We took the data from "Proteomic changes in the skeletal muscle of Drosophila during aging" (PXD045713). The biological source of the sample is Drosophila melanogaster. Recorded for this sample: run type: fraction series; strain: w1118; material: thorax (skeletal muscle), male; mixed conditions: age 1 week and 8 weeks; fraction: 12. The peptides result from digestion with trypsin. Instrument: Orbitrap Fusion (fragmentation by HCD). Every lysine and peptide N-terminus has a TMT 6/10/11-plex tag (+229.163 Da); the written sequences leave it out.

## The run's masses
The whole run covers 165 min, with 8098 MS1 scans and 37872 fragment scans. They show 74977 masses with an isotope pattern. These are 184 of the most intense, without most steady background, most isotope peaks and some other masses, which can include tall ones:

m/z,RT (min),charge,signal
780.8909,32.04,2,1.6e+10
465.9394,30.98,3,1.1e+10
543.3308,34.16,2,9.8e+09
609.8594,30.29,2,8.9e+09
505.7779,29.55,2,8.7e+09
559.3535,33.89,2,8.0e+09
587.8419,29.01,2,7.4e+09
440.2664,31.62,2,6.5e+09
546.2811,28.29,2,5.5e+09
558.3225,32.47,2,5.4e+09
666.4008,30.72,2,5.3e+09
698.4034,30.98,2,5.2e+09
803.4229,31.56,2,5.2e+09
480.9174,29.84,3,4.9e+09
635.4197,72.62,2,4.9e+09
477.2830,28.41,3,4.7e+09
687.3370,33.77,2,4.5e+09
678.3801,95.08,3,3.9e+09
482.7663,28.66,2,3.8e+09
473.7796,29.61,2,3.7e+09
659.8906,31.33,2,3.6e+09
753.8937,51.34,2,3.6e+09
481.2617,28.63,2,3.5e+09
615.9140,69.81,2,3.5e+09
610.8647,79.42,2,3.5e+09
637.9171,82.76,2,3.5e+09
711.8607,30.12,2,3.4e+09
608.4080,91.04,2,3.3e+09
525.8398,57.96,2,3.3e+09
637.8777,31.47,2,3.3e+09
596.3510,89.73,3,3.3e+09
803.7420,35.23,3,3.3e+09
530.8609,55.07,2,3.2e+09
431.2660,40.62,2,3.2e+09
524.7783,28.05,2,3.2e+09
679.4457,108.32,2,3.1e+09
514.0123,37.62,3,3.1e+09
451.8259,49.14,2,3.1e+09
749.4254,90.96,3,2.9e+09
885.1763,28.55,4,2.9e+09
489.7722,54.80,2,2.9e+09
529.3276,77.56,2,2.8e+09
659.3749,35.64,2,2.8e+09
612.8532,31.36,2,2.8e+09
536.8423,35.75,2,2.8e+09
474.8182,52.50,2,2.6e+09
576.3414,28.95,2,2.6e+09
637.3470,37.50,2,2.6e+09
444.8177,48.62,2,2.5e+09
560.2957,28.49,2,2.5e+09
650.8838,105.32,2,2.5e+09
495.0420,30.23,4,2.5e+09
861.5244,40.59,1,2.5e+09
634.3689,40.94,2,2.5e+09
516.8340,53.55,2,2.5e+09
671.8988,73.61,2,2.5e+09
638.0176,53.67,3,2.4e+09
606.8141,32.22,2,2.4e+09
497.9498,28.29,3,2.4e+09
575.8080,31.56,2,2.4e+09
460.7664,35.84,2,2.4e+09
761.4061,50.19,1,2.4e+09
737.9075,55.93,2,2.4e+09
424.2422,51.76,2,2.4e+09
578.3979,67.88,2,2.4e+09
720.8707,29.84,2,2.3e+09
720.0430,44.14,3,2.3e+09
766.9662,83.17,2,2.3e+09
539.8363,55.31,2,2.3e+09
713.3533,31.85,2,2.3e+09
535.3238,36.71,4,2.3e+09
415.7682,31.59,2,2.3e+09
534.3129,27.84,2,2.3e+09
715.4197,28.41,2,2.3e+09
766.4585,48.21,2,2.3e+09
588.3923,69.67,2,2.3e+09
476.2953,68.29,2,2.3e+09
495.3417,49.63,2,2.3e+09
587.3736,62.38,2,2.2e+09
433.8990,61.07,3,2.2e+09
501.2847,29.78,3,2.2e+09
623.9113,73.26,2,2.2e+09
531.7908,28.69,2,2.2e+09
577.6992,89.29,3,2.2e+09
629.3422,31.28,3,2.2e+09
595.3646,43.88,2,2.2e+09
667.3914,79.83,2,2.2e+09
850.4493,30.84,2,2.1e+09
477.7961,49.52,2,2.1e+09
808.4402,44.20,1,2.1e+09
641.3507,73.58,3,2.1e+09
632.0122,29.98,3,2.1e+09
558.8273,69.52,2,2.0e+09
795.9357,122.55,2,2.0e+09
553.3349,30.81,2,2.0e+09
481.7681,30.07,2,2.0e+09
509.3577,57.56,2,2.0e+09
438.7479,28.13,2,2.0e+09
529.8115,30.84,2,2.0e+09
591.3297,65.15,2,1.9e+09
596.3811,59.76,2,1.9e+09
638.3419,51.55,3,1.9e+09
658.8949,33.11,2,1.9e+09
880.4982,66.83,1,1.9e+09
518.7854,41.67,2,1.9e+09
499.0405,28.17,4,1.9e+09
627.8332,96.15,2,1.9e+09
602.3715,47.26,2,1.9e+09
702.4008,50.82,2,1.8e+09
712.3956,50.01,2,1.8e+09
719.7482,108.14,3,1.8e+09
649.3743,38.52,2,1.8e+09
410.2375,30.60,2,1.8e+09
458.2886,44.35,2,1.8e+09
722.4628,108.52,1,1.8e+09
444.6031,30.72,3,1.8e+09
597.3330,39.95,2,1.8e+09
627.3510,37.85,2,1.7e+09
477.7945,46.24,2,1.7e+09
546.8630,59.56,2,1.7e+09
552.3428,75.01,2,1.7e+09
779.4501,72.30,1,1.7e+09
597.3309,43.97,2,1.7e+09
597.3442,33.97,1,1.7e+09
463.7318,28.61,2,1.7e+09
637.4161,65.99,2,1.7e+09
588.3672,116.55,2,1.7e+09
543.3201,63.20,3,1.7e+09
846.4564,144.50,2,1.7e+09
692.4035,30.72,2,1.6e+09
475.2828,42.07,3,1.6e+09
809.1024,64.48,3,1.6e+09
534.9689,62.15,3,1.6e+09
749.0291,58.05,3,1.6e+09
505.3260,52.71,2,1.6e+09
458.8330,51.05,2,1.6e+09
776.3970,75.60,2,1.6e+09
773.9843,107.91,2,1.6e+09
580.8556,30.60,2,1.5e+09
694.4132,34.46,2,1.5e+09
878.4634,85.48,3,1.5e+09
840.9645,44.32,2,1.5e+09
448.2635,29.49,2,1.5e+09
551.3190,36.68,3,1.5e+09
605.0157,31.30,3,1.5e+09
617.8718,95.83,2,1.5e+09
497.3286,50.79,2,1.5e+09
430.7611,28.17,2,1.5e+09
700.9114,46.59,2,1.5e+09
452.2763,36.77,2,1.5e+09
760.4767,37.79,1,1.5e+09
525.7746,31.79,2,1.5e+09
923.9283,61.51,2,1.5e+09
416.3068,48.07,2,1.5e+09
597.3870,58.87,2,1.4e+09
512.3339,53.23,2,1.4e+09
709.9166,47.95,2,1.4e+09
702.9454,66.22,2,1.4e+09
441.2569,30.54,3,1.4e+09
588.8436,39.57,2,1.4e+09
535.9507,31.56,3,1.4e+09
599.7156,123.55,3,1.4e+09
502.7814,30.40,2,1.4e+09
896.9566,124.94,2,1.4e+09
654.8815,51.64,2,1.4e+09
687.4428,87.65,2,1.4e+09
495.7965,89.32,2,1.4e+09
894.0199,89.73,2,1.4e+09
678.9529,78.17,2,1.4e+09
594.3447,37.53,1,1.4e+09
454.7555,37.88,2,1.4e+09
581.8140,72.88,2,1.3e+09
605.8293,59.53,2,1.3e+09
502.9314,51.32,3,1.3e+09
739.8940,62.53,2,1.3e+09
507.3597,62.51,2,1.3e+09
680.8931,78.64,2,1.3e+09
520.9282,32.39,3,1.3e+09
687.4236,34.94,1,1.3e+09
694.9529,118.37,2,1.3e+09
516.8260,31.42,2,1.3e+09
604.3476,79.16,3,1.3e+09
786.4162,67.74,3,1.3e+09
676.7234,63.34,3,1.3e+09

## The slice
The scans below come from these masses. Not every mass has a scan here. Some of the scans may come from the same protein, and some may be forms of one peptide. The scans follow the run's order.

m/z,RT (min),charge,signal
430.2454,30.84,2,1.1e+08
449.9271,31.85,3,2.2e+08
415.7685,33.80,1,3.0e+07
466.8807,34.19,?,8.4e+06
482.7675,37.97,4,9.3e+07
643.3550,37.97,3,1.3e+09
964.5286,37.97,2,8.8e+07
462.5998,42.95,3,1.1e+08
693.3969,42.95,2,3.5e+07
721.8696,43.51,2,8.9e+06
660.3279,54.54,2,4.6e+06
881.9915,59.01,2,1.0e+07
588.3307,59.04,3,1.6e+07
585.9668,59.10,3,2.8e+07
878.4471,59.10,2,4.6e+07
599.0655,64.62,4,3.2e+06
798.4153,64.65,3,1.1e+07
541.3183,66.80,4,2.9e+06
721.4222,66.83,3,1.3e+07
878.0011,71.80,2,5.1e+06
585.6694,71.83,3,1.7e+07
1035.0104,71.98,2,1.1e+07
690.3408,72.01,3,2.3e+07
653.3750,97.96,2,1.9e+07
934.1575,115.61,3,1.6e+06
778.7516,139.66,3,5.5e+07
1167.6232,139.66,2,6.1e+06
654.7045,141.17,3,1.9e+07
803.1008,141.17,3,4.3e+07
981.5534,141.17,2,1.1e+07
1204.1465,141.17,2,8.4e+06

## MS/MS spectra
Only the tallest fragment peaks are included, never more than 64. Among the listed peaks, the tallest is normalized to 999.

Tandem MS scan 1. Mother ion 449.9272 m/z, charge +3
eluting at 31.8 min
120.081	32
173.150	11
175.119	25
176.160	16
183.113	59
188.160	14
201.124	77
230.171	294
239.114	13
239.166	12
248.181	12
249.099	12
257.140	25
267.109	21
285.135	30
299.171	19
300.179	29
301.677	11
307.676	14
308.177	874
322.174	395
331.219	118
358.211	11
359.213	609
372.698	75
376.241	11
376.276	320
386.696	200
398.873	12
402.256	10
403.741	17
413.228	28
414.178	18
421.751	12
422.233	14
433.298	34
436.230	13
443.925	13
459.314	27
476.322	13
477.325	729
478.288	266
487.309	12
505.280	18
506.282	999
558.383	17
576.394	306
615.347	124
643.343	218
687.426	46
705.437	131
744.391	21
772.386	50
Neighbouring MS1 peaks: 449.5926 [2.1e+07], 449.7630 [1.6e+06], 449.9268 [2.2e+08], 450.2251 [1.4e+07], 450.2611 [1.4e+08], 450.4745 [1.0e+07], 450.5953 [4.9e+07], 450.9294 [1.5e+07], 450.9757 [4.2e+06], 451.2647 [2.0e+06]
Candidates, best first:
1. EFHEVTK (99%)
From: UTP--glucose-1-phosphate uridylyltransferase (Ugp, Q9VSW1)
Interpreted peaks: immonium F (120.081) | internal VT-H2O (183.113) | internal VT (201.124) | tag ion (230.171) | internal HE-CO (239.114) | y2++ (239.166) | internal HE-H2O (249.099) | internal FH-CO (257.140) | internal HE (267.109) | internal FH (285.135) | b3++ (322.174) | a1 (331.219) | b1 (359.213) | y1 (376.276) | b4++ (386.696) | internal FHE (414.178) | y5++ (421.751) | b5++ (436.230) | prec-H2O+++ (443.925) | y2-H2O (459.314) | y2 (477.325) | a2 (478.288) | b2 (506.282) | y3-H2O (558.383) | y3 (576.394) | a3 (615.347) | b3 (643.343) | y4-H2O (687.426) | y4 (705.437) | a4 (744.391) | b4 (772.386)

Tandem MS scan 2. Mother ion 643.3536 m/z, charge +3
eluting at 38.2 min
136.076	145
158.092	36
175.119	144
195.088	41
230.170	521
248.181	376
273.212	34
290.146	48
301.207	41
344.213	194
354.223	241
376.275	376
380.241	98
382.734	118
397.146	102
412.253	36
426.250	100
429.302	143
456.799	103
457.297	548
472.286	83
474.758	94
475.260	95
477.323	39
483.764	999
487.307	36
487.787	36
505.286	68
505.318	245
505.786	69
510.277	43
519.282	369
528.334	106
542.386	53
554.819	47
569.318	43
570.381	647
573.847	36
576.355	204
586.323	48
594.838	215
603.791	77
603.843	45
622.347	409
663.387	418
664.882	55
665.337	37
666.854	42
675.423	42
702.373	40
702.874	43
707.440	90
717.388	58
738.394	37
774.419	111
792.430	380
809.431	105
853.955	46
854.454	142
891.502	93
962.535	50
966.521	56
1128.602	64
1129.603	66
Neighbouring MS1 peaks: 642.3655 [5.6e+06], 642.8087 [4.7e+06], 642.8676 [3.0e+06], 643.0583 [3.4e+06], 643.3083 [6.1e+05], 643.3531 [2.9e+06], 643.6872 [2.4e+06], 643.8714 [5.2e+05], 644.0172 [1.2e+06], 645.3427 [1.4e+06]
Candidates, best first:
1. NIIHGSDAVESAEK (99%)
From: Nucleoside diphosphate kinase (awd, P08879)
Interpreted peaks: internal HG (195.088) | tag ion (230.170) | b1 (344.213) | b4++ (354.223) | y1 (376.275) | b5++ (382.734) | internal HGSD (397.146) | b6++ (426.250) | a2 (429.302) | b2 (457.297) | b7-H2O++ (474.758) | b7-H2O++ iso1 (475.260) | b7++ (483.764) | y2-H2O (487.307) | y2 (505.318) | b8-H2O++ (510.277) | b8++ (519.282) | a3 (542.386) | b3 (570.381) | y3 (576.355) | y4 (663.387) | b4 (707.440) | y5-H2O (774.419) | y5 (792.430) | y6 (891.502) | y7 (962.535) | b7 (966.521)

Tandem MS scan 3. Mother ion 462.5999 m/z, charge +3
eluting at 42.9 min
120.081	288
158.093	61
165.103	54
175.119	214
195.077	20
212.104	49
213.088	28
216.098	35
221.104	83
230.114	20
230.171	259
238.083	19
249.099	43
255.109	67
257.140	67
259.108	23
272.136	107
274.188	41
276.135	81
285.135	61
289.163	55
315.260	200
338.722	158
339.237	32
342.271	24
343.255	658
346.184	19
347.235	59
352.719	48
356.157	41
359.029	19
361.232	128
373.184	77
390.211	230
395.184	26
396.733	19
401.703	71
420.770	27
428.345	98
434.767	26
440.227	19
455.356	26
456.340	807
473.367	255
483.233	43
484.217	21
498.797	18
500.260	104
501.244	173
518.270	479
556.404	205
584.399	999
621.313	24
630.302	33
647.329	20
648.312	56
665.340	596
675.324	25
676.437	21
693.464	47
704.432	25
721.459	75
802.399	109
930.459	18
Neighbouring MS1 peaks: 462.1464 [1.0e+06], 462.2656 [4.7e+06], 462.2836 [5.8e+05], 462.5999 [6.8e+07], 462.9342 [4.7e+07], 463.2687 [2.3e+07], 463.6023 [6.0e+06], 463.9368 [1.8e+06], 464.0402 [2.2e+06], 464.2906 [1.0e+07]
Candidates, best first:
1. LLQHFQTNR (99%)
From: Krueppel homolog 2 (Kr-h2, Q9V447)
Interpreted peaks: immonium F (120.081) | y1-NH3 (158.093) | y1 (175.119) | internal QT-H2O (212.104) | internal TN (216.098) | internal QT (230.114) | tag ion (230.171) | internal HF-CO (257.140) | y2-NH3 (272.136) | internal FQ (276.135) | internal HF (285.135) | y2 (289.163) | a1 (315.260) | b1 (343.255) | b4-NH3++ (352.719) | b4++ (361.232) | y3-NH3 (373.184) | y3 (390.211) | y6++ (401.703) | a2 (428.345) | b5++ (434.767) | b2 (456.340) | b6++ (498.797) | y4-H2O (500.260) | y4-NH3 (501.244) | y4 (518.270) | a3 (556.404) | b3 (584.399) | y5-H2O (647.329) | y5-NH3 (648.312) | y5 (665.340) | a4 (693.464) | b4-NH3 (704.432) | b4 (721.459) | y6 (802.399) | y7 (930.459)

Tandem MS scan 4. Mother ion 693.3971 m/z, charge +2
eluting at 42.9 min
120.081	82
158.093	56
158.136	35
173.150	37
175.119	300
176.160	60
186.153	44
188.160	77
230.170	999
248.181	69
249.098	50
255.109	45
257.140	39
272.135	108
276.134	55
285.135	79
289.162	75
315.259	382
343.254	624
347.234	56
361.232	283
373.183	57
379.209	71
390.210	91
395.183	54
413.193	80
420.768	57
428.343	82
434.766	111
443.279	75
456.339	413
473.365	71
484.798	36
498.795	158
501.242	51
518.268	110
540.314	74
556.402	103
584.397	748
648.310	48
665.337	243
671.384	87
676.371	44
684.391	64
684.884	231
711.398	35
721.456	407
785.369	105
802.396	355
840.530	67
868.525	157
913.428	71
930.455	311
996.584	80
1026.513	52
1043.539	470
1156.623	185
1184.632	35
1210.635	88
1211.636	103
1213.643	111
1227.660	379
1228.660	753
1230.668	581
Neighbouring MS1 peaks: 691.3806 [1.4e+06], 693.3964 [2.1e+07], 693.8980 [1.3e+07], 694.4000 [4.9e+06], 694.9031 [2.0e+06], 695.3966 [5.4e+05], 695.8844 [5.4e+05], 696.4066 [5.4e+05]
The same neutral mass as scan 3, at another charge and at about the same time. The peaks in common include that scan's b6++, y1, y2, y3, y4, y5, y6 and y7.
Candidates, best first:
1. LLQHFQTNR (99%)
From: Krueppel homolog 2 (Kr-h2, Q9V447)
Interpreted peaks: immonium F (120.081) | y1-NH3 (158.093) | y1 (175.119) | tag ion (230.170) | internal HF-CO (257.140) | y2-NH3 (272.135) | internal FQ (276.134) | internal HF (285.135) | y2 (289.162) | a1 (315.259) | b1 (343.254) | b4++ (361.232) | y3-NH3 (373.183) | internal LQH (379.209) | y3 (390.210) | internal QHF (413.193) | a2 (428.343) | b5++ (434.766) | b2 (456.339) | b6++ (498.795) | y4-NH3 (501.242) | y4 (518.268) | b7-H2O++ (540.314) | a3 (556.402) | b3 (584.397) | y5-NH3 (648.310) | y5 (665.337) | prec-H2O++ (684.391) | prec-NH3++ (684.884) | b4 (721.456) | y6-NH3 (785.369) | y6 (802.396) | a5 (840.530) | b5 (868.525) | y7-NH3 (913.428) | y7 (930.455) | b6 (996.584) | y8-NH3 (1026.513) | y8 (1043.539)

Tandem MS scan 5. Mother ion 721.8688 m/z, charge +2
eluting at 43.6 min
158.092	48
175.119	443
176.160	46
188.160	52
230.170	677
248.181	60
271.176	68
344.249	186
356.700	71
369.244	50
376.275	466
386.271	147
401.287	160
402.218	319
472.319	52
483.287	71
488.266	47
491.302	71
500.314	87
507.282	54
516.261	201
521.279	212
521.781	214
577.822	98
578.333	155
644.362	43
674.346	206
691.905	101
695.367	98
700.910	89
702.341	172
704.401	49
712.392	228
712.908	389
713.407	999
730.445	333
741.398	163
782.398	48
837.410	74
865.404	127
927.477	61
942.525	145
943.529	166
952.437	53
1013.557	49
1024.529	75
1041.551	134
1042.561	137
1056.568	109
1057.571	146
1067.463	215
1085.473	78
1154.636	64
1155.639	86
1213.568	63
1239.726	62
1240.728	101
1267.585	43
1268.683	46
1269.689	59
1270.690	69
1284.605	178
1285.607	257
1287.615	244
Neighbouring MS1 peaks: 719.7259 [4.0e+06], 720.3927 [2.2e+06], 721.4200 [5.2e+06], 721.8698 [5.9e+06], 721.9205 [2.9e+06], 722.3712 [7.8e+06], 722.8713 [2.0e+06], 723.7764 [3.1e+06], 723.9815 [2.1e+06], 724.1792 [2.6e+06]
Candidates, best first:
1. GDNWYSDK (99%)
From: Liquid facets-Related, isoform D (lqfR, Q8IN05)
Interpreted peaks: tag ion (230.170) | y1 (376.275) | b2 (402.218) | a3 (488.266) | y2 (491.302) | b3 (516.261) | y3 (578.333) | a4 (674.346) | b4 (702.341) | y4 (741.398) | a5 (837.410) | b5 (865.404) | y5 (927.477) | b6 (952.437) | b7 (1067.463)
Probably mixed in: RNPDSLELIR/2 at m/z 721.42, with y1 (175.119) | y3 (401.287) | b2 (500.314) | b4 (712.392) | y6 (730.445) | y8 (942.525) | b7 (1041.551) | y9 (1056.568) | b8 (1154.636)

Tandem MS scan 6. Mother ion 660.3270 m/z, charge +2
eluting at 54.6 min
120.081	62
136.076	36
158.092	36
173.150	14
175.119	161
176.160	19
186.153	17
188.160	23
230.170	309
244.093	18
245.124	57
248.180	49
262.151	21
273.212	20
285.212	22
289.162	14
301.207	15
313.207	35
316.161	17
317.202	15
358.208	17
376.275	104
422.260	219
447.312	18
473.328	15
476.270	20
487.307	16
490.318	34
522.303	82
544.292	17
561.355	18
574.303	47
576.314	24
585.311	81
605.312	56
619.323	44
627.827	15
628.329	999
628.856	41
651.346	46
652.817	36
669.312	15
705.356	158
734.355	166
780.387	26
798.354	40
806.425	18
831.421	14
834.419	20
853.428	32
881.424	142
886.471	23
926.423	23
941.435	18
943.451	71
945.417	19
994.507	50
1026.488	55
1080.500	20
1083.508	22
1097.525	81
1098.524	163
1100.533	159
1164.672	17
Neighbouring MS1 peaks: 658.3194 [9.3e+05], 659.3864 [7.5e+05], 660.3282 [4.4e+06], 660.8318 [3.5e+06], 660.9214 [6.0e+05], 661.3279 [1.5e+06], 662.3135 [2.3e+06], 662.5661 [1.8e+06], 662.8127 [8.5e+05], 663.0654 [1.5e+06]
Candidates, best first:
1. M(+15.99)YEEFLSR (99%)
From: cAMP-dependent protein kinase type I regulatory subunit (Pka-R1, P16905)
Interpreted peaks: immonium F (120.081) | immonium Y (136.076) | y1-NH3 (158.092) | y1 (175.119) | tag ion (230.170) | y2-NH3 (245.124) | y2 (262.151) | y3-NH3 (358.208) | b2-CH4SO (476.270) | y4 (522.303) | b3-CH4SO (605.312) | prec-CH4SO++ (628.329) | y5 (651.346) | b3 (669.312) | b4-CH4SO (734.355) | y6 (780.387) | b4 (798.354) | b5-CH4SO (881.424) | y7-NH3 (926.423) | y7 (943.451) | b5 (945.417) | b6-CH4SO (994.507)

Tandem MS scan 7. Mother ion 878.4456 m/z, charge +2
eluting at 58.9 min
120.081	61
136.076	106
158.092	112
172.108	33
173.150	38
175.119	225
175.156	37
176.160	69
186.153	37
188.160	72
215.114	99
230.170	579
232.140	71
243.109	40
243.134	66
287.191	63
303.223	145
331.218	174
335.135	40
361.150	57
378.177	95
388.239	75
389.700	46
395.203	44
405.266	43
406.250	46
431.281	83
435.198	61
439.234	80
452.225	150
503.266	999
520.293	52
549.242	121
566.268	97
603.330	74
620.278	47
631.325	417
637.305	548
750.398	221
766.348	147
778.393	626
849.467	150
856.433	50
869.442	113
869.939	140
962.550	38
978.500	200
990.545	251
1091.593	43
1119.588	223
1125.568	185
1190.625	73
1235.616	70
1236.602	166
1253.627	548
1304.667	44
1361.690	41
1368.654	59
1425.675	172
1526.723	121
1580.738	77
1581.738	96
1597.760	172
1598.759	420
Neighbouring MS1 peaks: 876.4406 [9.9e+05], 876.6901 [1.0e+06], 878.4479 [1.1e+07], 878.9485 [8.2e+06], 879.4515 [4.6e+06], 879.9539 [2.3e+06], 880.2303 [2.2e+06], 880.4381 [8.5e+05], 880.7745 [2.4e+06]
Candidates, best first:
1. TGDQFVLEANGYGR (99%)
From: Medium-chain acyl-CoA ligase ACSF2, mitochondrial (Acsf2, Q9VMR6)
Interpreted peaks: immonium F (120.081) | immonium Y (136.076) | y1-NH3 (158.092) | y1 (175.119) | y2-NH3 (215.114) | tag ion (230.170) | y2 (232.140) | internal ANG (243.109) | internal LE (243.134) | a1 (303.223) | b1 (331.218) | internal NGY (335.135) | y3-NH3 (378.177) | b2 (388.239) | y3 (395.203) | y4-NH3 (435.198) | y4 (452.225) | b3 (503.266) | y5-NH3 (549.242) | y5 (566.268) | a4 (603.330) | y6-NH3 (620.278) | b4 (631.325) | y6 (637.305) | a5 (750.398) | y7 (766.348) | b5 (778.393) | prec-H2O++ (869.442) | prec-NH3++ (869.939) | a7 (962.550) | y9 (978.500) | b7 (990.545) | a8 (1091.593) | b8 (1119.588) | y10 (1125.568) | b9 (1190.625) | y11-H2O (1235.616) | y11-NH3 (1236.602) | y11 (1253.627) | b10 (1304.667) | b11 (1361.690) | y12 (1368.654) | y13 (1425.675)

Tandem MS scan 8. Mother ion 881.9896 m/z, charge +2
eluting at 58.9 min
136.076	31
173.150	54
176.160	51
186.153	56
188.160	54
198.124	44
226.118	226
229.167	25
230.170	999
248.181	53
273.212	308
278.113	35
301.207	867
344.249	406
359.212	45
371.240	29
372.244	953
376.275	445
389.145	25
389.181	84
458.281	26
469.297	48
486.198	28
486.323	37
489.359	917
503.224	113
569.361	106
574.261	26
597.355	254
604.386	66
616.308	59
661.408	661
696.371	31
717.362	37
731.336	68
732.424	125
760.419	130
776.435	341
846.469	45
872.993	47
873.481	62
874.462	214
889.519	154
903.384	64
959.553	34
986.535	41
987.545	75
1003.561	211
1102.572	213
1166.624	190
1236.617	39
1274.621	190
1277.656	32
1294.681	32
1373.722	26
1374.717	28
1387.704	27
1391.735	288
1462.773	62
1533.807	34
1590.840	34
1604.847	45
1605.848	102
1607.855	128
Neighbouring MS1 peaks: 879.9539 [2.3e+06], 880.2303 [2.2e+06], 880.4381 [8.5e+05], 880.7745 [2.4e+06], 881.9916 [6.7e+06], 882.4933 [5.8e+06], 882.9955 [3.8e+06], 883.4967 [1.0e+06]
Candidates, best first:
1. AAPQYNIDGDLK (99%)
From: Mitochondrial E3 ubiquitin protein ligase 1 (Mul1, Q9VZJ9)
Interpreted peaks: immonium Y (136.076) | internal PQ-CO (198.124) | internal PQ (226.118) | tag ion (230.170) | a1 (273.212) | internal YN (278.113) | b1 (301.207) | a2 (344.249) | b2 (372.244) | y1 (376.275) | internal PQY (389.181) | b3 (469.297) | y2 (489.359) | internal PQYN (503.224) | a4 (569.361) | b4 (597.355) | y3 (604.386) | internal PQYNI (616.308) | y4 (661.408) | y10++ (696.371) | internal PQYNID (731.336) | a5 (732.424) | b5 (760.419) | y5 (776.435) | a6 (846.469) | prec-H2O++ (872.993) | prec-NH3++ (873.481) | b6 (874.462) | y6 (889.519) | a7 (959.553) | y7-NH3 (986.535) | b7 (987.545) | y7 (1003.561) | b8 (1102.572) | y8 (1166.624) | b10 (1274.621) | y9-NH3 (1277.656) | y9 (1294.681) | y10-H2O (1373.722) | y10-NH3 (1374.717) | b11 (1387.704) | y10 (1391.735) | y11 (1462.773)

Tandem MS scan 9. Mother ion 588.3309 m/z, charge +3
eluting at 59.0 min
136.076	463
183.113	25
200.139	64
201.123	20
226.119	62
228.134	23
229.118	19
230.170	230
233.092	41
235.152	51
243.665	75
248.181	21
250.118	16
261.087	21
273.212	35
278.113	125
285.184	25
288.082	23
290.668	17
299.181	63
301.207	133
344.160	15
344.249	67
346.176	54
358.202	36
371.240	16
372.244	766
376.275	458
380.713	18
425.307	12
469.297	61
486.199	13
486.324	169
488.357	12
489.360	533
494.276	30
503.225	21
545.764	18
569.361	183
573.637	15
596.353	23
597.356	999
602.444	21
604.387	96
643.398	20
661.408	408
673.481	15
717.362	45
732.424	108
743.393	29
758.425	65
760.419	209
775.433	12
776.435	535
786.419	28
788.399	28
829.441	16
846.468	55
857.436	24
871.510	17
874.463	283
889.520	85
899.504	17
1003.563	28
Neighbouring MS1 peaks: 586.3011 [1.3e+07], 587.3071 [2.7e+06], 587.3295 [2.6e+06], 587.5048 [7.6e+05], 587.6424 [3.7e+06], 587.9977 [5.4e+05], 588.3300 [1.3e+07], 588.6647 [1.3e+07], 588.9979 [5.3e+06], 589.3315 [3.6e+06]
Same neutral mass as scan 8, at another charge and at about the same time. The peaks in common include that scan's b6, y1, y2, y3, y4, y5, y6 and y7.
Candidates, best first:
1. AAPQYNIDGDLK (99%)
From: Mitochondrial E3 ubiquitin protein ligase 1 (Mul1, Q9VZJ9)
Interpreted peaks: immonium Y (136.076) | internal NI-CO (200.139) | internal ID-CO (201.123) | internal PQ (226.119) | internal NI (228.134) | internal ID (229.118) | tag ion (230.170) | internal YN-CO (250.118) | a1 (273.212) | internal YN (278.113) | internal DGD (288.082) | b1 (301.207) | a2 (344.249) | b2 (372.244) | y1 (376.275) | b3 (469.297) | y2 (489.360) | internal PQYN (503.225) | a4 (569.361) | b4 (597.356) | y3 (604.387) | y4-H2O (643.398) | y4 (661.408) | a5 (732.424) | b5-NH3 (743.393) | y5-H2O (758.425) | b5 (760.419) | y5 (776.435) | a6 (846.468) | b6-NH3 (857.436) | y6-H2O (871.510) | b6 (874.463) | y6 (889.520) | y7 (1003.563)

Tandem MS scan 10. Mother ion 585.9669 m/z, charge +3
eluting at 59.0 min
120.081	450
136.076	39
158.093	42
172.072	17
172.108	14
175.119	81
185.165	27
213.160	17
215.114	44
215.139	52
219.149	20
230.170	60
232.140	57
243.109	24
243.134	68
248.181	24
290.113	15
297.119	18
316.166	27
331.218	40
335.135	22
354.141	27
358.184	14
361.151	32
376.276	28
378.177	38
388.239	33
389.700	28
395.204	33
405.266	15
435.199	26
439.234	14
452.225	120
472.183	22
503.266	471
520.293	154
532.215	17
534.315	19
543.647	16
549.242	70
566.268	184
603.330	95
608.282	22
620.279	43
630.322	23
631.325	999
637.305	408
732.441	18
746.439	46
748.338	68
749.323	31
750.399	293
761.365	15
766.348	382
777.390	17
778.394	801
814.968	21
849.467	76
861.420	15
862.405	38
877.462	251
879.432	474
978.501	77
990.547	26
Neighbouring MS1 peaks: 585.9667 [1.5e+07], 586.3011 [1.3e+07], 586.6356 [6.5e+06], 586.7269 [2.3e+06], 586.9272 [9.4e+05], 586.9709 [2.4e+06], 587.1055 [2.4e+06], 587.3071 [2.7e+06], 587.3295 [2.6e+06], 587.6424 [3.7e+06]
The same neutral mass as scan 7, at another charge and at about the same time. Recurring here: scan 7's y1, y2, y3, y4, y5, y6, y7 and y9.
Candidates, best first:
1. TGDQFVLEANGYGR (99%)
From: Medium-chain acyl-CoA ligase ACSF2, mitochondrial (Acsf2, Q9VMR6)
Interpreted peaks: immonium F (120.081) | immonium Y (136.076) | y1-NH3 (158.093) | internal NG (172.072) | y1 (175.119) | internal VL-CO (185.165) | internal VL (213.160) | y2-NH3 (215.114) | internal LE-CO (215.139) | tag ion (230.170) | y2 (232.140) | internal ANG (243.109) | internal LE (243.134) | b1 (331.218) | internal NGY (335.135) | y3-NH3 (378.177) | b2 (388.239) | y3 (395.204) | y4-NH3 (435.199) | y4 (452.225) | b3 (503.266) | y5-NH3 (549.242) | y5 (566.268) | a4 (603.330) | y6-NH3 (620.279) | b4 (631.325) | y6 (637.305) | y7-H2O (748.338) | y7-NH3 (749.323) | a5 (750.399) | b5-NH3 (761.365) | y7 (766.348) | b5 (778.394) | a6 (849.467) | y8-H2O (861.420) | y8-NH3 (862.405) | b6 (877.462) | y8 (879.432) | y9 (978.501) | b7 (990.547)

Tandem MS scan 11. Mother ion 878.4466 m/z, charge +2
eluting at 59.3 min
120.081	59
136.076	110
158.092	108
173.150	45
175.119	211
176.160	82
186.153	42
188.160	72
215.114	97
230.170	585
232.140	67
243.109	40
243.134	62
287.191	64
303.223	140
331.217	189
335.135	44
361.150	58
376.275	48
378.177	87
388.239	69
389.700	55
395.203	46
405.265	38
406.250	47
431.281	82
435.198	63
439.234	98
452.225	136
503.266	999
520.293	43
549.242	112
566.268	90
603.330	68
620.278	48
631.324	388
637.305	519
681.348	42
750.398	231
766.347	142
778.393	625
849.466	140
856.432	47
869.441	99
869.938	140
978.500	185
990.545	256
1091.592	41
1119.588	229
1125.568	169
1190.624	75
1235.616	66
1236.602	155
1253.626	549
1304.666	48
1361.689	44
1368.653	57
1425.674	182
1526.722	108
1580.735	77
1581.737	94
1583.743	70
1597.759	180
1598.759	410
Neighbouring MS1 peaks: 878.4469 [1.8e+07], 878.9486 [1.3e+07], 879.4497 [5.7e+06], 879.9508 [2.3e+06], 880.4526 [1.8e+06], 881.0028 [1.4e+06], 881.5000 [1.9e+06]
Same neutral mass as scan 10, in a different charge state and at about the same time. Shared peaks include that scan's y1, y2, y3, y4, y5, y6, y7 and y9.
Candidates, best first:
1. TGDQFVLEANGYGR (99%)
From: Medium-chain acyl-CoA ligase ACSF2, mitochondrial (Acsf2, Q9VMR6)
Interpreted peaks: immonium F (120.081) | immonium Y (136.076) | y1-NH3 (158.092) | y1 (175.119) | y2-NH3 (215.114) | tag ion (230.170) | y2 (232.140) | internal ANG (243.109) | internal LE (243.134) | a1 (303.223) | b1 (331.217) | internal NGY (335.135) | y3-NH3 (378.177) | b2 (388.239) | y3 (395.203) | y4-NH3 (435.198) | y4 (452.225) | b3 (503.266) | y5-NH3 (549.242) | y5 (566.268) | a4 (603.330) | y6-NH3 (620.278) | b4 (631.324) | y6 (637.305) | a5 (750.398) | y7 (766.347) | b5 (778.393) | prec-H2O++ (869.441) | prec-NH3++ (869.938) | y9 (978.500) | b7 (990.545) | a8 (1091.592) | b8 (1119.588) | y10 (1125.568) | b9 (1190.624) | y11-H2O (1235.616) | y11-NH3 (1236.602) | y11 (1253.626) | b10 (1304.666) | b11 (1361.689) | y12 (1368.653) | y13 (1425.674)

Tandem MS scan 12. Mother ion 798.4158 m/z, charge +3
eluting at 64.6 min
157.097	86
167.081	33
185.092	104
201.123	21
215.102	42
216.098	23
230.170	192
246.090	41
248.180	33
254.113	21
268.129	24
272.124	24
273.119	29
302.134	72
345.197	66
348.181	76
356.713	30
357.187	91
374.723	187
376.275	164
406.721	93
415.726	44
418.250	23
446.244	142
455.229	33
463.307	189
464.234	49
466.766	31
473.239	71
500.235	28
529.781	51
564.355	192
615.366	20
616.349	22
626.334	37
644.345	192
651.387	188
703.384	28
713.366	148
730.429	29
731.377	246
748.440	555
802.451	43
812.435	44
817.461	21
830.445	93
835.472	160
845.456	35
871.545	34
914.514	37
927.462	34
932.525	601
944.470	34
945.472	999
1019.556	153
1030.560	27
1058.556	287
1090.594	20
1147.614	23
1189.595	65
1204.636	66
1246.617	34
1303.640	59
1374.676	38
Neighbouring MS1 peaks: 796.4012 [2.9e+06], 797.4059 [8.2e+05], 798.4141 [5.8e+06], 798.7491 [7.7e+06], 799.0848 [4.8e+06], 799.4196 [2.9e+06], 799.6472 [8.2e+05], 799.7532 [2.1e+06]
Candidates, best first:
1. DTPTSVDLMGGASPSPSTSK (99%)
From: Liquid facets-Related, isoform D (lqfR, Q8IN05)
Interpreted peaks: internal SP-CO (157.097) | internal SP-H2O (167.081) | internal SP (185.092) | internal VD (215.102) | internal GAS (216.098) | tag ion (230.170) | internal MGG (246.090) | internal SPS-H2O (254.113) | internal SPS (272.124) | internal GGAS (273.119) | internal SVD (302.134) | b1 (345.197) | y5++ (374.723) | y1 (376.275) | a2 (418.250) | b2 (446.244) | y2 (463.307) | y7++ (466.766) | internal PTSVD (500.235) | y3 (564.355) | a4 (616.349) | b4-H2O (626.334) | b4 (644.345) | y4 (651.387) | a5 (703.384) | b5-H2O (713.366) | y5-H2O (730.429) | b5 (731.377) | y5 (748.440) | a6 (802.451) | b6-H2O (812.435) | y6-H2O (817.461) | b6 (830.445) | y6 (835.472) | y7-H2O (914.514) | b7-H2O (927.462) | y7 (932.525) | b7 (945.472) | y8 (1019.556) | a8 (1030.560) | b8 (1058.556) | y9 (1090.594) | y10 (1147.614) | b9 (1189.595) | y11 (1204.636) | b10 (1246.617) | b11 (1303.640) | b12 (1374.676)

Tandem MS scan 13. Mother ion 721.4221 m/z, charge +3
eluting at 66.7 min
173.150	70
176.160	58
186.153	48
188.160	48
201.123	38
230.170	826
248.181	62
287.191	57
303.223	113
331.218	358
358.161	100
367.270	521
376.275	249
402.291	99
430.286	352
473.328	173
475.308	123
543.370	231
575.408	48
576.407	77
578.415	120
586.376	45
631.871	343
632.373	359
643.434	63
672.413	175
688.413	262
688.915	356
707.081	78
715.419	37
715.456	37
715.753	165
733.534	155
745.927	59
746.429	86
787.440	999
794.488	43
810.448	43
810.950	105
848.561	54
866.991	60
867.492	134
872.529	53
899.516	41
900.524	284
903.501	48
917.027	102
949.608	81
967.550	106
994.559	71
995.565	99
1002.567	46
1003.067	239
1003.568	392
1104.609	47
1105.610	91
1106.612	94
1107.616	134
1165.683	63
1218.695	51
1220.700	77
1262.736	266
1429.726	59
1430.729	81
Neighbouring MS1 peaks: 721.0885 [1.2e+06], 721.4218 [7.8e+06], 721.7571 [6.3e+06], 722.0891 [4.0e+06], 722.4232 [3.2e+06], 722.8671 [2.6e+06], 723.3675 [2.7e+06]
Candidates, best first:
1. TVLEDLPSETDKK (99%)
From: GH05406p (mRpS30, Q9VXP3)
Interpreted peaks: tag ion (230.170) | a1 (303.223) | b1 (331.218) | internal LED (358.161) | y2++ (367.270) | y1 (376.275) | a2 (402.291) | b2 (430.286) | y4++ (475.308) | b3 (543.370) | y7++ (631.871) | y7++ iso1 (632.373) | b4 (672.413) | y8++ (688.413) | y8++ iso1 (688.915) | prec-H2O+++ (715.419) | prec-NH3+++ (715.753) | y2 (733.534) | y9++ (745.927) | y9++ iso1 (746.429) | b5 (787.440) | y10++ (810.448) | y3 (848.561) | y11++ (866.991) | a6 (872.529) | b6 (900.524) | y4 (949.608) | y6 (1165.683) | y7 (1262.736) | b11 (1429.726) | b11 iso1 (1430.729)

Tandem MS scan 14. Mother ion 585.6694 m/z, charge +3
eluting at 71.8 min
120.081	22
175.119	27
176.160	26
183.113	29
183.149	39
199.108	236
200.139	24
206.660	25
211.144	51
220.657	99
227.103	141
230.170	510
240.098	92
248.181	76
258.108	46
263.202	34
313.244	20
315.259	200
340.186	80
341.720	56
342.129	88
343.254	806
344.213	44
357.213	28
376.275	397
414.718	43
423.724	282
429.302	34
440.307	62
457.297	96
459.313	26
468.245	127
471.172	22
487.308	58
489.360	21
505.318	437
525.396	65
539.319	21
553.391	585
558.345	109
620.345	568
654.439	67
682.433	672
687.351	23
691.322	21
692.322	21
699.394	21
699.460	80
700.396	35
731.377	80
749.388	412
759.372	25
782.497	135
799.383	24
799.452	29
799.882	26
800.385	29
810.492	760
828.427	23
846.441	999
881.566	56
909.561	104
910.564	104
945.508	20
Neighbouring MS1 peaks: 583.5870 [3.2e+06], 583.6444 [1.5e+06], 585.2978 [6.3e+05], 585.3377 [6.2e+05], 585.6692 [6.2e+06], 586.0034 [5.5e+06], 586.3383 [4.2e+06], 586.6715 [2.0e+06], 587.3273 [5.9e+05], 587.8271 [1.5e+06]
Candidates, best first:
1. IPLEQVPEDEK (99%)
From: 1-Acylglycerol-3-phosphate O-acyltransferase 3, isoform E (Agpat3, D5AEK7)
Interpreted peaks: internal PL-CO (183.149) | internal PE-CO (199.108) | internal PL (211.144) | internal PE (227.103) | tag ion (230.170) | internal EQ-H2O (240.098) | internal EQ (258.108) | a1 (315.259) | internal PLE (340.186) | internal PED (342.129) | b1 (343.254) | y1 (376.275) | y5-H2O++ (414.718) | y5++ (423.724) | b2 (440.307) | internal PLEQ (468.245) | internal PEDE (471.172) | y2-H2O (487.308) | y2 (505.318) | a3 (525.396) | b3 (553.391) | y3 (620.345) | a4 (654.439) | b4 (682.433) | y4-H2O (731.377) | y4 (749.388) | a5 (782.497) | b5 (810.492) | y5-H2O (828.427) | y5 (846.441) | a6 (881.566) | b6 (909.561) | b6 iso1 (910.564) | y6 (945.508)

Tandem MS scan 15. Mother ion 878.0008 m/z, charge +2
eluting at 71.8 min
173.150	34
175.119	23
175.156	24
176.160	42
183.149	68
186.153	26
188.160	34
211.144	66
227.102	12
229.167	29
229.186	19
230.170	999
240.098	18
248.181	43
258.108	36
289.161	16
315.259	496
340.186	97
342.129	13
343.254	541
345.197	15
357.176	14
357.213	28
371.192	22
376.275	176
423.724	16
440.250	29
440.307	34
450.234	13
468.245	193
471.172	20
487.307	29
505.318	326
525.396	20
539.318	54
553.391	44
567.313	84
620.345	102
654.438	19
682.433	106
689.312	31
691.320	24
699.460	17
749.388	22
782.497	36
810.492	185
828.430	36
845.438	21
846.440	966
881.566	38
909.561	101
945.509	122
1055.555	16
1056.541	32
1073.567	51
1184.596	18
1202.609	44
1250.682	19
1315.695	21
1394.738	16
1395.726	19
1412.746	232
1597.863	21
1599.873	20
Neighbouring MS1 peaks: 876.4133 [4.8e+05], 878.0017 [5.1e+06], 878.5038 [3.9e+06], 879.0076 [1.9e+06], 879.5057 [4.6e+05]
The same neutral mass as scan 14, at another charge and at about the same time. The peaks in common include that scan's b6, y1, y2, y3, y4, y5, y5++ and y6.
Candidates, best first:
1. IPLEQVPEDEK (99%)
From: 1-Acylglycerol-3-phosphate O-acyltransferase 3, isoform E (Agpat3, D5AEK7)
Interpreted peaks: internal PL-CO (183.149) | internal PL (211.144) | internal PE (227.102) | tag ion (230.170) | internal EQ-H2O (240.098) | internal EQ (258.108) | a1 (315.259) | internal PLE (340.186) | internal PED (342.129) | b1 (343.254) | internal EQV (357.176) | internal LEQ (371.192) | y1 (376.275) | y5++ (423.724) | b2 (440.307) | internal PLEQ (468.245) | internal PEDE (471.172) | y2-H2O (487.307) | y2 (505.318) | a3 (525.396) | b3 (553.391) | internal PLEQV (567.313) | y3 (620.345) | a4 (654.438) | b4 (682.433) | y4 (749.388) | a5 (782.497) | b5 (810.492) | y5-H2O (828.430) | y5 (846.440) | a6 (881.566) | b6 (909.561) | y6 (945.509) | y7-H2O (1055.555) | y7-NH3 (1056.541) | y7 (1073.567) | y8-H2O (1184.596) | y8 (1202.609) | b9 (1250.682) | y9 (1315.695) | y10-H2O (1394.738) | y10-NH3 (1395.726) | y10 (1412.746)

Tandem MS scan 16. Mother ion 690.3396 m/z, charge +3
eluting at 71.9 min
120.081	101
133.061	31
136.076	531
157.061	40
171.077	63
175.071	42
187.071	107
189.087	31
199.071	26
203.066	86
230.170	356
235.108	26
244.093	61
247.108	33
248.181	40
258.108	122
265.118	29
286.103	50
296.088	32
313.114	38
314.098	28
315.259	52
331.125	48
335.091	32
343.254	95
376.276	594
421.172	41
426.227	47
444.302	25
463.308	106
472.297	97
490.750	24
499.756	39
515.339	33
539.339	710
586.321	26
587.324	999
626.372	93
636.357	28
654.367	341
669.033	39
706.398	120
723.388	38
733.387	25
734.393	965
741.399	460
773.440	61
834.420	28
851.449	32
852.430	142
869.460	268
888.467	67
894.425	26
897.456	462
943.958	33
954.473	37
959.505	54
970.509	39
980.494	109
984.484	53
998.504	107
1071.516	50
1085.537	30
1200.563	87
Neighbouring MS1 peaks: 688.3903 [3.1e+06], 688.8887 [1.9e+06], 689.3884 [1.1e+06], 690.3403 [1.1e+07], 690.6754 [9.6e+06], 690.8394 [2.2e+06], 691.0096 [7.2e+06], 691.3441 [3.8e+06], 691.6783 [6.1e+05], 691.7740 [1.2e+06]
Candidates, best first:
1. LEDFYTSDQSDYK (99%)
From: Tyrosine-protein kinase Src42A (Src42A, Q9V9J3)
Interpreted peaks: immonium F (120.081) | immonium Y (136.076) | internal TS-H2O (171.077) | internal SD-CO (175.071) | internal TS (189.087) | internal SD (203.066) | tag ion (230.170) | internal DQ (244.093) | internal YT-H2O (247.108) | internal YT (265.118) | internal SDQ-H2O (313.114) | a1 (315.259) | internal SDQ (331.125) | b1 (343.254) | y1 (376.276) | y5-H2O++ (426.227) | a2 (444.302) | b2 (472.297) | y2 (539.339) | b3 (587.324) | y3-H2O (636.357) | y3 (654.367) | a4 (706.398) | y4-H2O (723.388) | b4 (734.393) | y4 (741.399) | y5-H2O (851.449) | y5-NH3 (852.430) | y5 (869.460) | b5 (897.456) | a6 (970.509) | b6-H2O (980.494) | y6 (984.484) | b6 (998.504) | y7 (1071.516) | b7 (1085.537) | b8 (1200.563)

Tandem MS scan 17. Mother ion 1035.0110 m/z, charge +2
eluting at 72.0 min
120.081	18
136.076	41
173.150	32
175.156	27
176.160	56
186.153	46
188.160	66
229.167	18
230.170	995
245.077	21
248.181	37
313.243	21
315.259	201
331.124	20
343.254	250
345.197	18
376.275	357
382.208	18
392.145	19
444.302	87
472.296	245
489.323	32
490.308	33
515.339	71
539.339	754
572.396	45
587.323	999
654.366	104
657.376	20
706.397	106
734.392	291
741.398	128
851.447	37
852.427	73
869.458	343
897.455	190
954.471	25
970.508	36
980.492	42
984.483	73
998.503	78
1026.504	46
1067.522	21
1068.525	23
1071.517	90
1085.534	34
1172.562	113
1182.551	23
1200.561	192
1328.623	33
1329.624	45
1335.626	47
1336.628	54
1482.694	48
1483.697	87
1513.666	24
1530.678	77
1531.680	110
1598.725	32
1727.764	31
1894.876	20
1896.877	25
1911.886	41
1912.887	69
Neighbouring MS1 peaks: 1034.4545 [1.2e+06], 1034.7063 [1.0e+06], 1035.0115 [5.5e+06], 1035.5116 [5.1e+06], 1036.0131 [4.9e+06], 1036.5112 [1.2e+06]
The same neutral mass as scan 16, in a different charge state and at about the same time. Recurring here: that scan's b8, y1, y2, y3, y4, y5, y6 and y7.
Candidates, best first:
1. LEDFYTSDQSDYK (99%)
From: Tyrosine-protein kinase Src42A (Src42A, Q9V9J3)
Interpreted peaks: immonium F (120.081) | immonium Y (136.076) | tag ion (230.170) | internal ED (245.077) | a1 (315.259) | internal SDQ (331.124) | b1 (343.254) | y1 (376.275) | internal EDF (392.145) | a2 (444.302) | b2 (472.296) | y2 (539.339) | b3 (587.323) | y3 (654.366) | a4 (706.397) | b4 (734.392) | y4 (741.398) | y5-H2O (851.447) | y5-NH3 (852.427) | y5 (869.458) | b5 (897.455) | a6 (970.508) | b6-H2O (980.492) | y6 (984.483) | b6 (998.503) | prec-NH3++ (1026.504) | b7-H2O (1067.522) | b7-H2O iso1 (1068.525) | y7 (1071.517) | b7 (1085.534) | y8 (1172.562) | b8-H2O (1182.551) | b8 (1200.561) | b9 (1328.623) | b9 iso1 (1329.624) | y9 (1335.626) | y9 iso1 (1336.628) | y10 (1482.694) | b11 (1530.678) | b11 iso1 (1531.680)

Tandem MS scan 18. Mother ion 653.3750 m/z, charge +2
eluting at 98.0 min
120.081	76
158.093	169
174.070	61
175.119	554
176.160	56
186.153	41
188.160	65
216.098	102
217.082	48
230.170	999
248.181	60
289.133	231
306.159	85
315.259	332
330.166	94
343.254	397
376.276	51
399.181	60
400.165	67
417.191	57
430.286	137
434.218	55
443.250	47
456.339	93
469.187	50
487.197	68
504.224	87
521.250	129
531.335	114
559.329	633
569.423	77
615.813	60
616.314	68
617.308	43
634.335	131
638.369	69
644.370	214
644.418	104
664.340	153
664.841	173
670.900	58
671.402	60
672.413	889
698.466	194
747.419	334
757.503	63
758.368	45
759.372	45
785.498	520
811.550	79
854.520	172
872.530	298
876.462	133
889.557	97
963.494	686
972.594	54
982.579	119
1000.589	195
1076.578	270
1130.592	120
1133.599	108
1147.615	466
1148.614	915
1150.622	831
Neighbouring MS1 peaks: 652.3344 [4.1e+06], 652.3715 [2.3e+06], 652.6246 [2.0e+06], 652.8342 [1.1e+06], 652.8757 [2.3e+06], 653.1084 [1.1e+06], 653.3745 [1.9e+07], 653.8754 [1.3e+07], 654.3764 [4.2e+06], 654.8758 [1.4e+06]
Candidates, best first:
1. LSELLSQMR (99%)
From: Probable nucleoporin Nup54 (Nup54, Q9V6B9)
Interpreted peaks: y1-NH3 (158.093) | y1 (175.119) | internal SQ (216.098) | internal SE (217.082) | tag ion (230.170) | y2-NH3 (289.133) | y2 (306.159) | a1 (315.259) | internal SEL (330.166) | b1 (343.254) | y3-NH3 (417.191) | b2 (430.286) | y3 (434.218) | internal SELL (443.250) | y4-NH3 (504.224) | y4 (521.250) | a3 (531.335) | b3 (559.329) | y5-NH3 (617.308) | y5 (634.335) | prec-H2O++ (644.370) | a4 (644.418) | b4 (672.413) | y6 (747.419) | a5 (757.503) | b5 (785.498) | b6-H2O (854.520) | b6 (872.530) | y7 (876.462) | y8 (963.494) | a7 (972.594) | b7-H2O (982.579) | b7 (1000.589)

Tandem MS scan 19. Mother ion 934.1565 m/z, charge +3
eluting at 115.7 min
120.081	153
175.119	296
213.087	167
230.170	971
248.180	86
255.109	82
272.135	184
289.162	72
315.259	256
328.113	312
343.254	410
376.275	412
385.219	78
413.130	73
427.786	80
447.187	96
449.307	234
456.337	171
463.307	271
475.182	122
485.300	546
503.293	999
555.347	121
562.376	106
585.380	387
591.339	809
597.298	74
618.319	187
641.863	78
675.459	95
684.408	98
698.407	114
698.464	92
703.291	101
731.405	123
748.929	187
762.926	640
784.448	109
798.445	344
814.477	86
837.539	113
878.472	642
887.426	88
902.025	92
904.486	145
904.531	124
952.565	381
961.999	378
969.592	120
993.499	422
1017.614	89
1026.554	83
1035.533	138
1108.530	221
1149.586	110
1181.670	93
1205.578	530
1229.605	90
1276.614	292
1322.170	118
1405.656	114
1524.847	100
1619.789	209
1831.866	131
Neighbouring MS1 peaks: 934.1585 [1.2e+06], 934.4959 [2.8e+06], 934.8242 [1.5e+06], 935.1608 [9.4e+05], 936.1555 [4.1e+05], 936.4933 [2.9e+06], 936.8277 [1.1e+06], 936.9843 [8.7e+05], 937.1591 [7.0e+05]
Candidates, best first:
1. ILELRDPDTLEAPDDFIDTINR (99%)
From: Probable cytochrome P450 12a4, mitochondrial (Cyp12a4, Q9VE00)
Interpreted peaks: immonium F (120.081) | y1 (175.119) | internal DP (213.087) | tag ion (230.170) | y2-NH3 (272.135) | y2 (289.162) | a1 (315.259) | internal DPD (328.113) | b1 (343.254) | y3-NH3 (385.219) | b5++ (427.786) | b2 (456.337) | internal PDDF (475.182) | b6++ (485.300) | y4 (503.293) | b3 (585.380) | b8++ (591.339) | y5 (618.319) | b9++ (641.863) | b10++ (698.407) | b4 (698.464) | internal PDDFID (703.291) | y6 (731.405) | b11++ (762.926) | b12++ (798.445) | b5-NH3 (837.539) | y7 (878.472) | b14++ (904.486) | b6-NH3 (952.565) | b15++ (961.999) | b6 (969.592) | y8 (993.499) | b16++ (1035.533) | y9 (1108.530) | b18++ (1149.586) | b8 (1181.670) | y10 (1205.578) | y21++ (1229.605) | y11 (1276.614) | y12 (1405.656) | b11 (1524.847) | y14 (1619.789) | y16 (1831.866)

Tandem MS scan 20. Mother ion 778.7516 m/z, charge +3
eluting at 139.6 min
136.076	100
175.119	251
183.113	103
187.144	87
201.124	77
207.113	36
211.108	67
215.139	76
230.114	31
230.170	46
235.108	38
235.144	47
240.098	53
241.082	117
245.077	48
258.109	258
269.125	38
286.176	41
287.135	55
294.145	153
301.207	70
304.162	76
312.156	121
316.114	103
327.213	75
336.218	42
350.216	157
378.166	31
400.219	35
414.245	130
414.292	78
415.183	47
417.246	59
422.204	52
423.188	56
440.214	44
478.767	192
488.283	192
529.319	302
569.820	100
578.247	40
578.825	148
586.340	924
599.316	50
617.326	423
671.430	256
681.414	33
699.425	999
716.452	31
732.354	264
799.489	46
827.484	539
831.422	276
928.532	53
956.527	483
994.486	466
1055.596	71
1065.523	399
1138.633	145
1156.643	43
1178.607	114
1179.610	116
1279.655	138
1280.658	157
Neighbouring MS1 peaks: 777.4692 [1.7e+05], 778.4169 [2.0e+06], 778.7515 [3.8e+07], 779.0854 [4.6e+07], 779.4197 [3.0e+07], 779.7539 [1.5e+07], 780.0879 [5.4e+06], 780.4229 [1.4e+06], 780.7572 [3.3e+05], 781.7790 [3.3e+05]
Candidates, best first:
1. ALDGIQEVTLAYVDEAIER (99%)
From: Probable cytochrome P450 12a4, mitochondrial (Cyp12a4, Q9VE00)
Interpreted peaks: immonium Y (136.076) | y1 (175.119) | internal VT-H2O (183.113) | internal TL-CO (187.144) | internal VT (201.124) | internal AY-CO (207.113) | internal TL (215.139) | internal QE-CO (230.114) | tag ion (230.170) | internal AY (235.108) | internal QE-H2O (240.098) | internal DE (245.077) | internal QE (258.109) | internal TLA (286.176) | y2-NH3 (287.135) | b1 (301.207) | y2 (304.162) | internal DEA (316.114) | internal YVD (378.166) | y3-NH3 (400.219) | b2 (414.292) | internal VDEA (415.183) | y3 (417.246) | y4 (488.283) | b3 (529.319) | b4 (586.340) | y5-H2O (599.316) | y5 (617.326) | a5 (671.430) | b5-H2O (681.414) | b5 (699.425) | y6 (732.354) | a6 (799.489) | b6 (827.484) | y7 (831.422) | a7 (928.532) | b7 (956.527) | y8 (994.486) | b8 (1055.596) | y9 (1065.523) | b9-H2O (1138.633) | b9 (1156.643) | y10 (1178.607) | y10 iso1 (1179.610) | y11 (1279.655) | y11 iso1 (1280.658)

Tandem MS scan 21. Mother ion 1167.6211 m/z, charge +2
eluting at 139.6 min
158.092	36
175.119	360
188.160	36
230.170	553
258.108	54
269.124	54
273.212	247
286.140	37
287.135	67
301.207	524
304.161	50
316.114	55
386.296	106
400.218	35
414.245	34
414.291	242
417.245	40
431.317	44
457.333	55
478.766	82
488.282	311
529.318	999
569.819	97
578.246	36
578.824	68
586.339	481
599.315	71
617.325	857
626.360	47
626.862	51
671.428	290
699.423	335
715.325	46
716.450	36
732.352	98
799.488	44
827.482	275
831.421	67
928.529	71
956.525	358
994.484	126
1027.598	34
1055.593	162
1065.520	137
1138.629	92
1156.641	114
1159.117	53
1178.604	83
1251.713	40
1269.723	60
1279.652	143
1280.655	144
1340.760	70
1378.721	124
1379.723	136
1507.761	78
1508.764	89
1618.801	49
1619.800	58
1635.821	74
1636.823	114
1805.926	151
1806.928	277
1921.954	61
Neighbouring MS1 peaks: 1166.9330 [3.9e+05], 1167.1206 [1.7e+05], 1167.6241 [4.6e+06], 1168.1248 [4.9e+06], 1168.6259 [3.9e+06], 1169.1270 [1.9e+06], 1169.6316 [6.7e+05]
The same neutral mass as scan 20, in a different charge state and at about the same time. Recurring here: scan 20's y4, y5, y6, y7, y8, y9, y10 and y11.
Candidates, best first:
1. ALDGIQEVTLAYVDEAIER (99%)
From: Probable cytochrome P450 12a4, mitochondrial (Cyp12a4, Q9VE00)
Interpreted peaks: y1-NH3 (158.092) | y1 (175.119) | tag ion (230.170) | internal QE (258.108) | a1 (273.212) | internal LDG (286.140) | y2-NH3 (287.135) | b1 (301.207) | y2 (304.161) | internal DEA (316.114) | a2 (386.296) | y3-NH3 (400.218) | b2 (414.291) | y3 (417.245) | y4 (488.282) | b3 (529.318) | b4 (586.339) | y5-H2O (599.315) | y5 (617.325) | a5 (671.428) | b5 (699.423) | y6-NH3 (715.325) | y6 (732.352) | a6 (799.488) | b6 (827.482) | y7 (831.421) | a7 (928.529) | b7 (956.525) | y8 (994.484) | a8 (1027.598) | b8 (1055.593) | y9 (1065.520) | b9-H2O (1138.629) | b9 (1156.641) | prec-NH3++ (1159.117) | y10 (1178.604) | b10-H2O (1251.713) | b10 (1269.723) | y11 (1279.652) | y11 iso1 (1280.655) | b11 (1340.760) | y12 (1378.721) | y12 iso1 (1379.723) | y13 (1507.761) | y13 iso1 (1508.764) | y14-NH3 (1618.801) | y14-NH3 iso1 (1619.800) | y14 (1635.821) | y14 iso1 (1636.823) | y16 (1805.926) | y16 iso1 (1806.928)

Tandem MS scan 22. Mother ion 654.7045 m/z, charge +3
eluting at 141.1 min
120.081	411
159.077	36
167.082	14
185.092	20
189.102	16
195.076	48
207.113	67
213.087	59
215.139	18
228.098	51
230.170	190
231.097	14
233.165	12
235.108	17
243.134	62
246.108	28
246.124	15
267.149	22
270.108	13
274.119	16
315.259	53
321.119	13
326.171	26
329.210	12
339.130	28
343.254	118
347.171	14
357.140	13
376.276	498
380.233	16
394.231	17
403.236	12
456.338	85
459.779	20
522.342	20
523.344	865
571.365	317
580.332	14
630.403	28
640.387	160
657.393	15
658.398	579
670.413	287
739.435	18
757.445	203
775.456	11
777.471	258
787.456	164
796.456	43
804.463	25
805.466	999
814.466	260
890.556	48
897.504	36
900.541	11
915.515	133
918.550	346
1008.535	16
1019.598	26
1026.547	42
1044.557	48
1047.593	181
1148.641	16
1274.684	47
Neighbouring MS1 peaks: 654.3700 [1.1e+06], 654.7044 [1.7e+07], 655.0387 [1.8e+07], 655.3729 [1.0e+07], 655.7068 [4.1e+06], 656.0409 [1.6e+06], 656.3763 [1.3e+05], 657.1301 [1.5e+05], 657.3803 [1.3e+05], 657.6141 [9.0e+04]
Candidates, best first:
1. IIDSFLETGSFFK (99%)
From: 1-Acylglycerol-3-phosphate O-acyltransferase 3, isoform E (Agpat3, D5AEK7)
Interpreted peaks: immonium F (120.081) | internal TG (159.077) | internal SF-CO (207.113) | internal ET-H2O (213.087) | internal LE-CO (215.139) | internal TGS-H2O (228.098) | tag ion (230.170) | internal ET (231.097) | internal SF (235.108) | internal LE (243.134) | internal TGS (246.108) | a1 (315.259) | b1 (343.254) | y1 (376.276) | b2 (456.338) | y2 (523.344) | b3 (571.365) | a4 (630.403) | b4-H2O (640.387) | b4 (658.398) | y3 (670.413) | y4-H2O (739.435) | y4 (757.445) | a5 (777.471) | b5-H2O (787.456) | y5-H2O (796.456) | b5 (805.466) | y5 (814.466) | a6 (890.556) | y6-H2O (897.504) | b6-H2O (900.541) | y6 (915.515) | b6 (918.550) | a7 (1019.598) | y7-H2O (1026.547) | y7 (1044.557) | b7 (1047.593) | b8 (1148.641) | b10-H2O (1274.684)

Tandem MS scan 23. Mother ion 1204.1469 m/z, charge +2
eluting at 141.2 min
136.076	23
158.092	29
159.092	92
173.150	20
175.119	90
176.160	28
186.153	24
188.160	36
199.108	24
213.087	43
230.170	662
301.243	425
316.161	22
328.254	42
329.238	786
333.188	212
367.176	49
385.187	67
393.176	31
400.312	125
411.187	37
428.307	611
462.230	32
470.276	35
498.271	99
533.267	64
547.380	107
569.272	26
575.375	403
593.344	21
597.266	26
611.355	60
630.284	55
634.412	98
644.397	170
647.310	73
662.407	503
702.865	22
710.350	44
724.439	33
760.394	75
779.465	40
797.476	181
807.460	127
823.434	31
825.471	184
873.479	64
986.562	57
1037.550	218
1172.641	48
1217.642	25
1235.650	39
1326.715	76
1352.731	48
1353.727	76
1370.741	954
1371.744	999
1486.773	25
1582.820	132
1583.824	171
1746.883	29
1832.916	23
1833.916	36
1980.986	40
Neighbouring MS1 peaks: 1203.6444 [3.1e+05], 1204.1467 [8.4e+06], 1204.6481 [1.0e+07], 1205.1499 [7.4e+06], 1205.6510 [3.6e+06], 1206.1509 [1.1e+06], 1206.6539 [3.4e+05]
Candidates, best first:
1. VVFSYPDPTWLLLNAEGTR (99%)
From: 1-Acylglycerol-3-phosphate O-acyltransferase 3, isoform E (Agpat3, D5AEK7)
Interpreted peaks: immonium Y (136.076) | y1-NH3 (158.092) | immonium W (159.092) | y1 (175.119) | internal PT (199.108) | internal PD (213.087) | tag ion (230.170) | a1 (301.243) | y3-NH3 (316.161) | b1 (329.238) | y3 (333.188) | internal PTW-H2O (367.176) | internal PTW (385.187) | a2 (400.312) | internal PDPT (411.187) | b2 (428.307) | y4 (462.230) | internal PTWL (498.271) | y5 (533.267) | a3 (547.380) | b3 (575.375) | internal PDPTW (597.266) | internal PTWLL (611.355) | y6-NH3 (630.284) | a4 (634.412) | b4-H2O (644.397) | y6 (647.310) | b4 (662.407) | internal PDPTWL (710.350) | internal PTWLLL (724.439) | y7 (760.394) | a5 (797.476) | b5-H2O (807.460) | b5 (825.471) | y8 (873.479) | y9 (986.562) | b7 (1037.550) | y10 (1172.641) | b9-H2O (1217.642) | b9 (1235.650) | y12-H2O (1352.731) | y12-NH3 (1353.727) | y12 (1370.741) | y12 iso1 (1371.744) | y14 (1582.820) | y14 iso1 (1583.824) | y16 (1832.916) | y16 iso1 (1833.916)

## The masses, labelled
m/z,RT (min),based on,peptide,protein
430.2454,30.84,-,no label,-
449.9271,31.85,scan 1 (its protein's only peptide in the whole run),EFHEVTK,Ugp (rests on one peptide)
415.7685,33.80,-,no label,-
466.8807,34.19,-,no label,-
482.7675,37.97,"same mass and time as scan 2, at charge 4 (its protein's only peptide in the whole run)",NIIHGSDAVESAEK,awd (rests on one peptide)
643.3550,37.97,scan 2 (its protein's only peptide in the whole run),NIIHGSDAVESAEK,awd (rests on one peptide)
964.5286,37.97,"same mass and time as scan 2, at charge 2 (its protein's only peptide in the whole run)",NIIHGSDAVESAEK,awd (rests on one peptide)
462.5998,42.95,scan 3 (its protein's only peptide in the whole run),LLQHFQTNR,Kr-h2 (rests on one peptide)
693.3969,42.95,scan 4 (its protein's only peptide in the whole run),LLQHFQTNR,Kr-h2 (rests on one peptide)
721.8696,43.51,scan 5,GDNWYSDK,lqfR
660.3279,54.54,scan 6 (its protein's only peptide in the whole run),M(+15.99)YEEFLSR,Pka-R1 (rests on one peptide)
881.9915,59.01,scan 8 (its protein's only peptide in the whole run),AAPQYNIDGDLK,Mul1 (rests on one peptide)
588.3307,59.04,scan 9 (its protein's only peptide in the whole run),AAPQYNIDGDLK,Mul1 (rests on one peptide)
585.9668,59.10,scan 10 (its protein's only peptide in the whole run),TGDQFVLEANGYGR,Acsf2 (rests on one peptide)
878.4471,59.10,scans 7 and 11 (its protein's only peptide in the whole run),TGDQFVLEANGYGR,Acsf2 (rests on one peptide)
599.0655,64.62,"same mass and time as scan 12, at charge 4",DTPTSVDLMGGASPSPSTSK,lqfR
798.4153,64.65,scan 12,DTPTSVDLMGGASPSPSTSK,lqfR
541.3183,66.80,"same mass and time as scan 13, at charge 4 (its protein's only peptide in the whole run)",TVLEDLPSETDKK,mRpS30 (rests on one peptide)
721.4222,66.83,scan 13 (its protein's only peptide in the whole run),TVLEDLPSETDKK,mRpS30 (rests on one peptide)
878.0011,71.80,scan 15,IPLEQVPEDEK,Agpat3
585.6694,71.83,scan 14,IPLEQVPEDEK,Agpat3
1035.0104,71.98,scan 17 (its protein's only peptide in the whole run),LEDFYTSDQSDYK,Src42A (rests on one peptide)
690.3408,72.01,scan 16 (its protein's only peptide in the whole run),LEDFYTSDQSDYK,Src42A (rests on one peptide)
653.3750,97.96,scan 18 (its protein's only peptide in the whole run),LSELLSQMR,Nup54 (rests on one peptide)
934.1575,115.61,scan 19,ILELRDPDTLEAPDDFIDTINR,Cyp12a4
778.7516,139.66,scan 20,ALDGIQEVTLAYVDEAIER,Cyp12a4
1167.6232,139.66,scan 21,ALDGIQEVTLAYVDEAIER,Cyp12a4
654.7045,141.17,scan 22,IIDSFLETGSFFK,Agpat3
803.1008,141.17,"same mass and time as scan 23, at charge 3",VVFSYPDPTWLLLNAEGTR,Agpat3
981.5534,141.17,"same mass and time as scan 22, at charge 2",IIDSFLETGSFFK,Agpat3
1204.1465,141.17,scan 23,VVFSYPDPTWLLLNAEGTR,Agpat3

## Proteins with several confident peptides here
- Scans 5 and 12: 2 peptides of Liquid facets-Related, isoform D (lqfR, Q8IN05). These scans cover residues 205-212 and 322-341 of its 1415 residues.
- Scans 14, 15, 22 and 23: 3 peptides of 1-Acylglycerol-3-phosphate O-acyltransferase 3, isoform E (Agpat3, D5AEK7). These scans cover residues 174-192, 273-283 and 299-311 of its 397 residues.
- Scans 19, 20 and 21: 2 peptides of Probable cytochrome P450 12a4, mitochondrial (Cyp12a4, Q9VE00). These scans cover residues 189-210 and 275-293 of its 536 residues.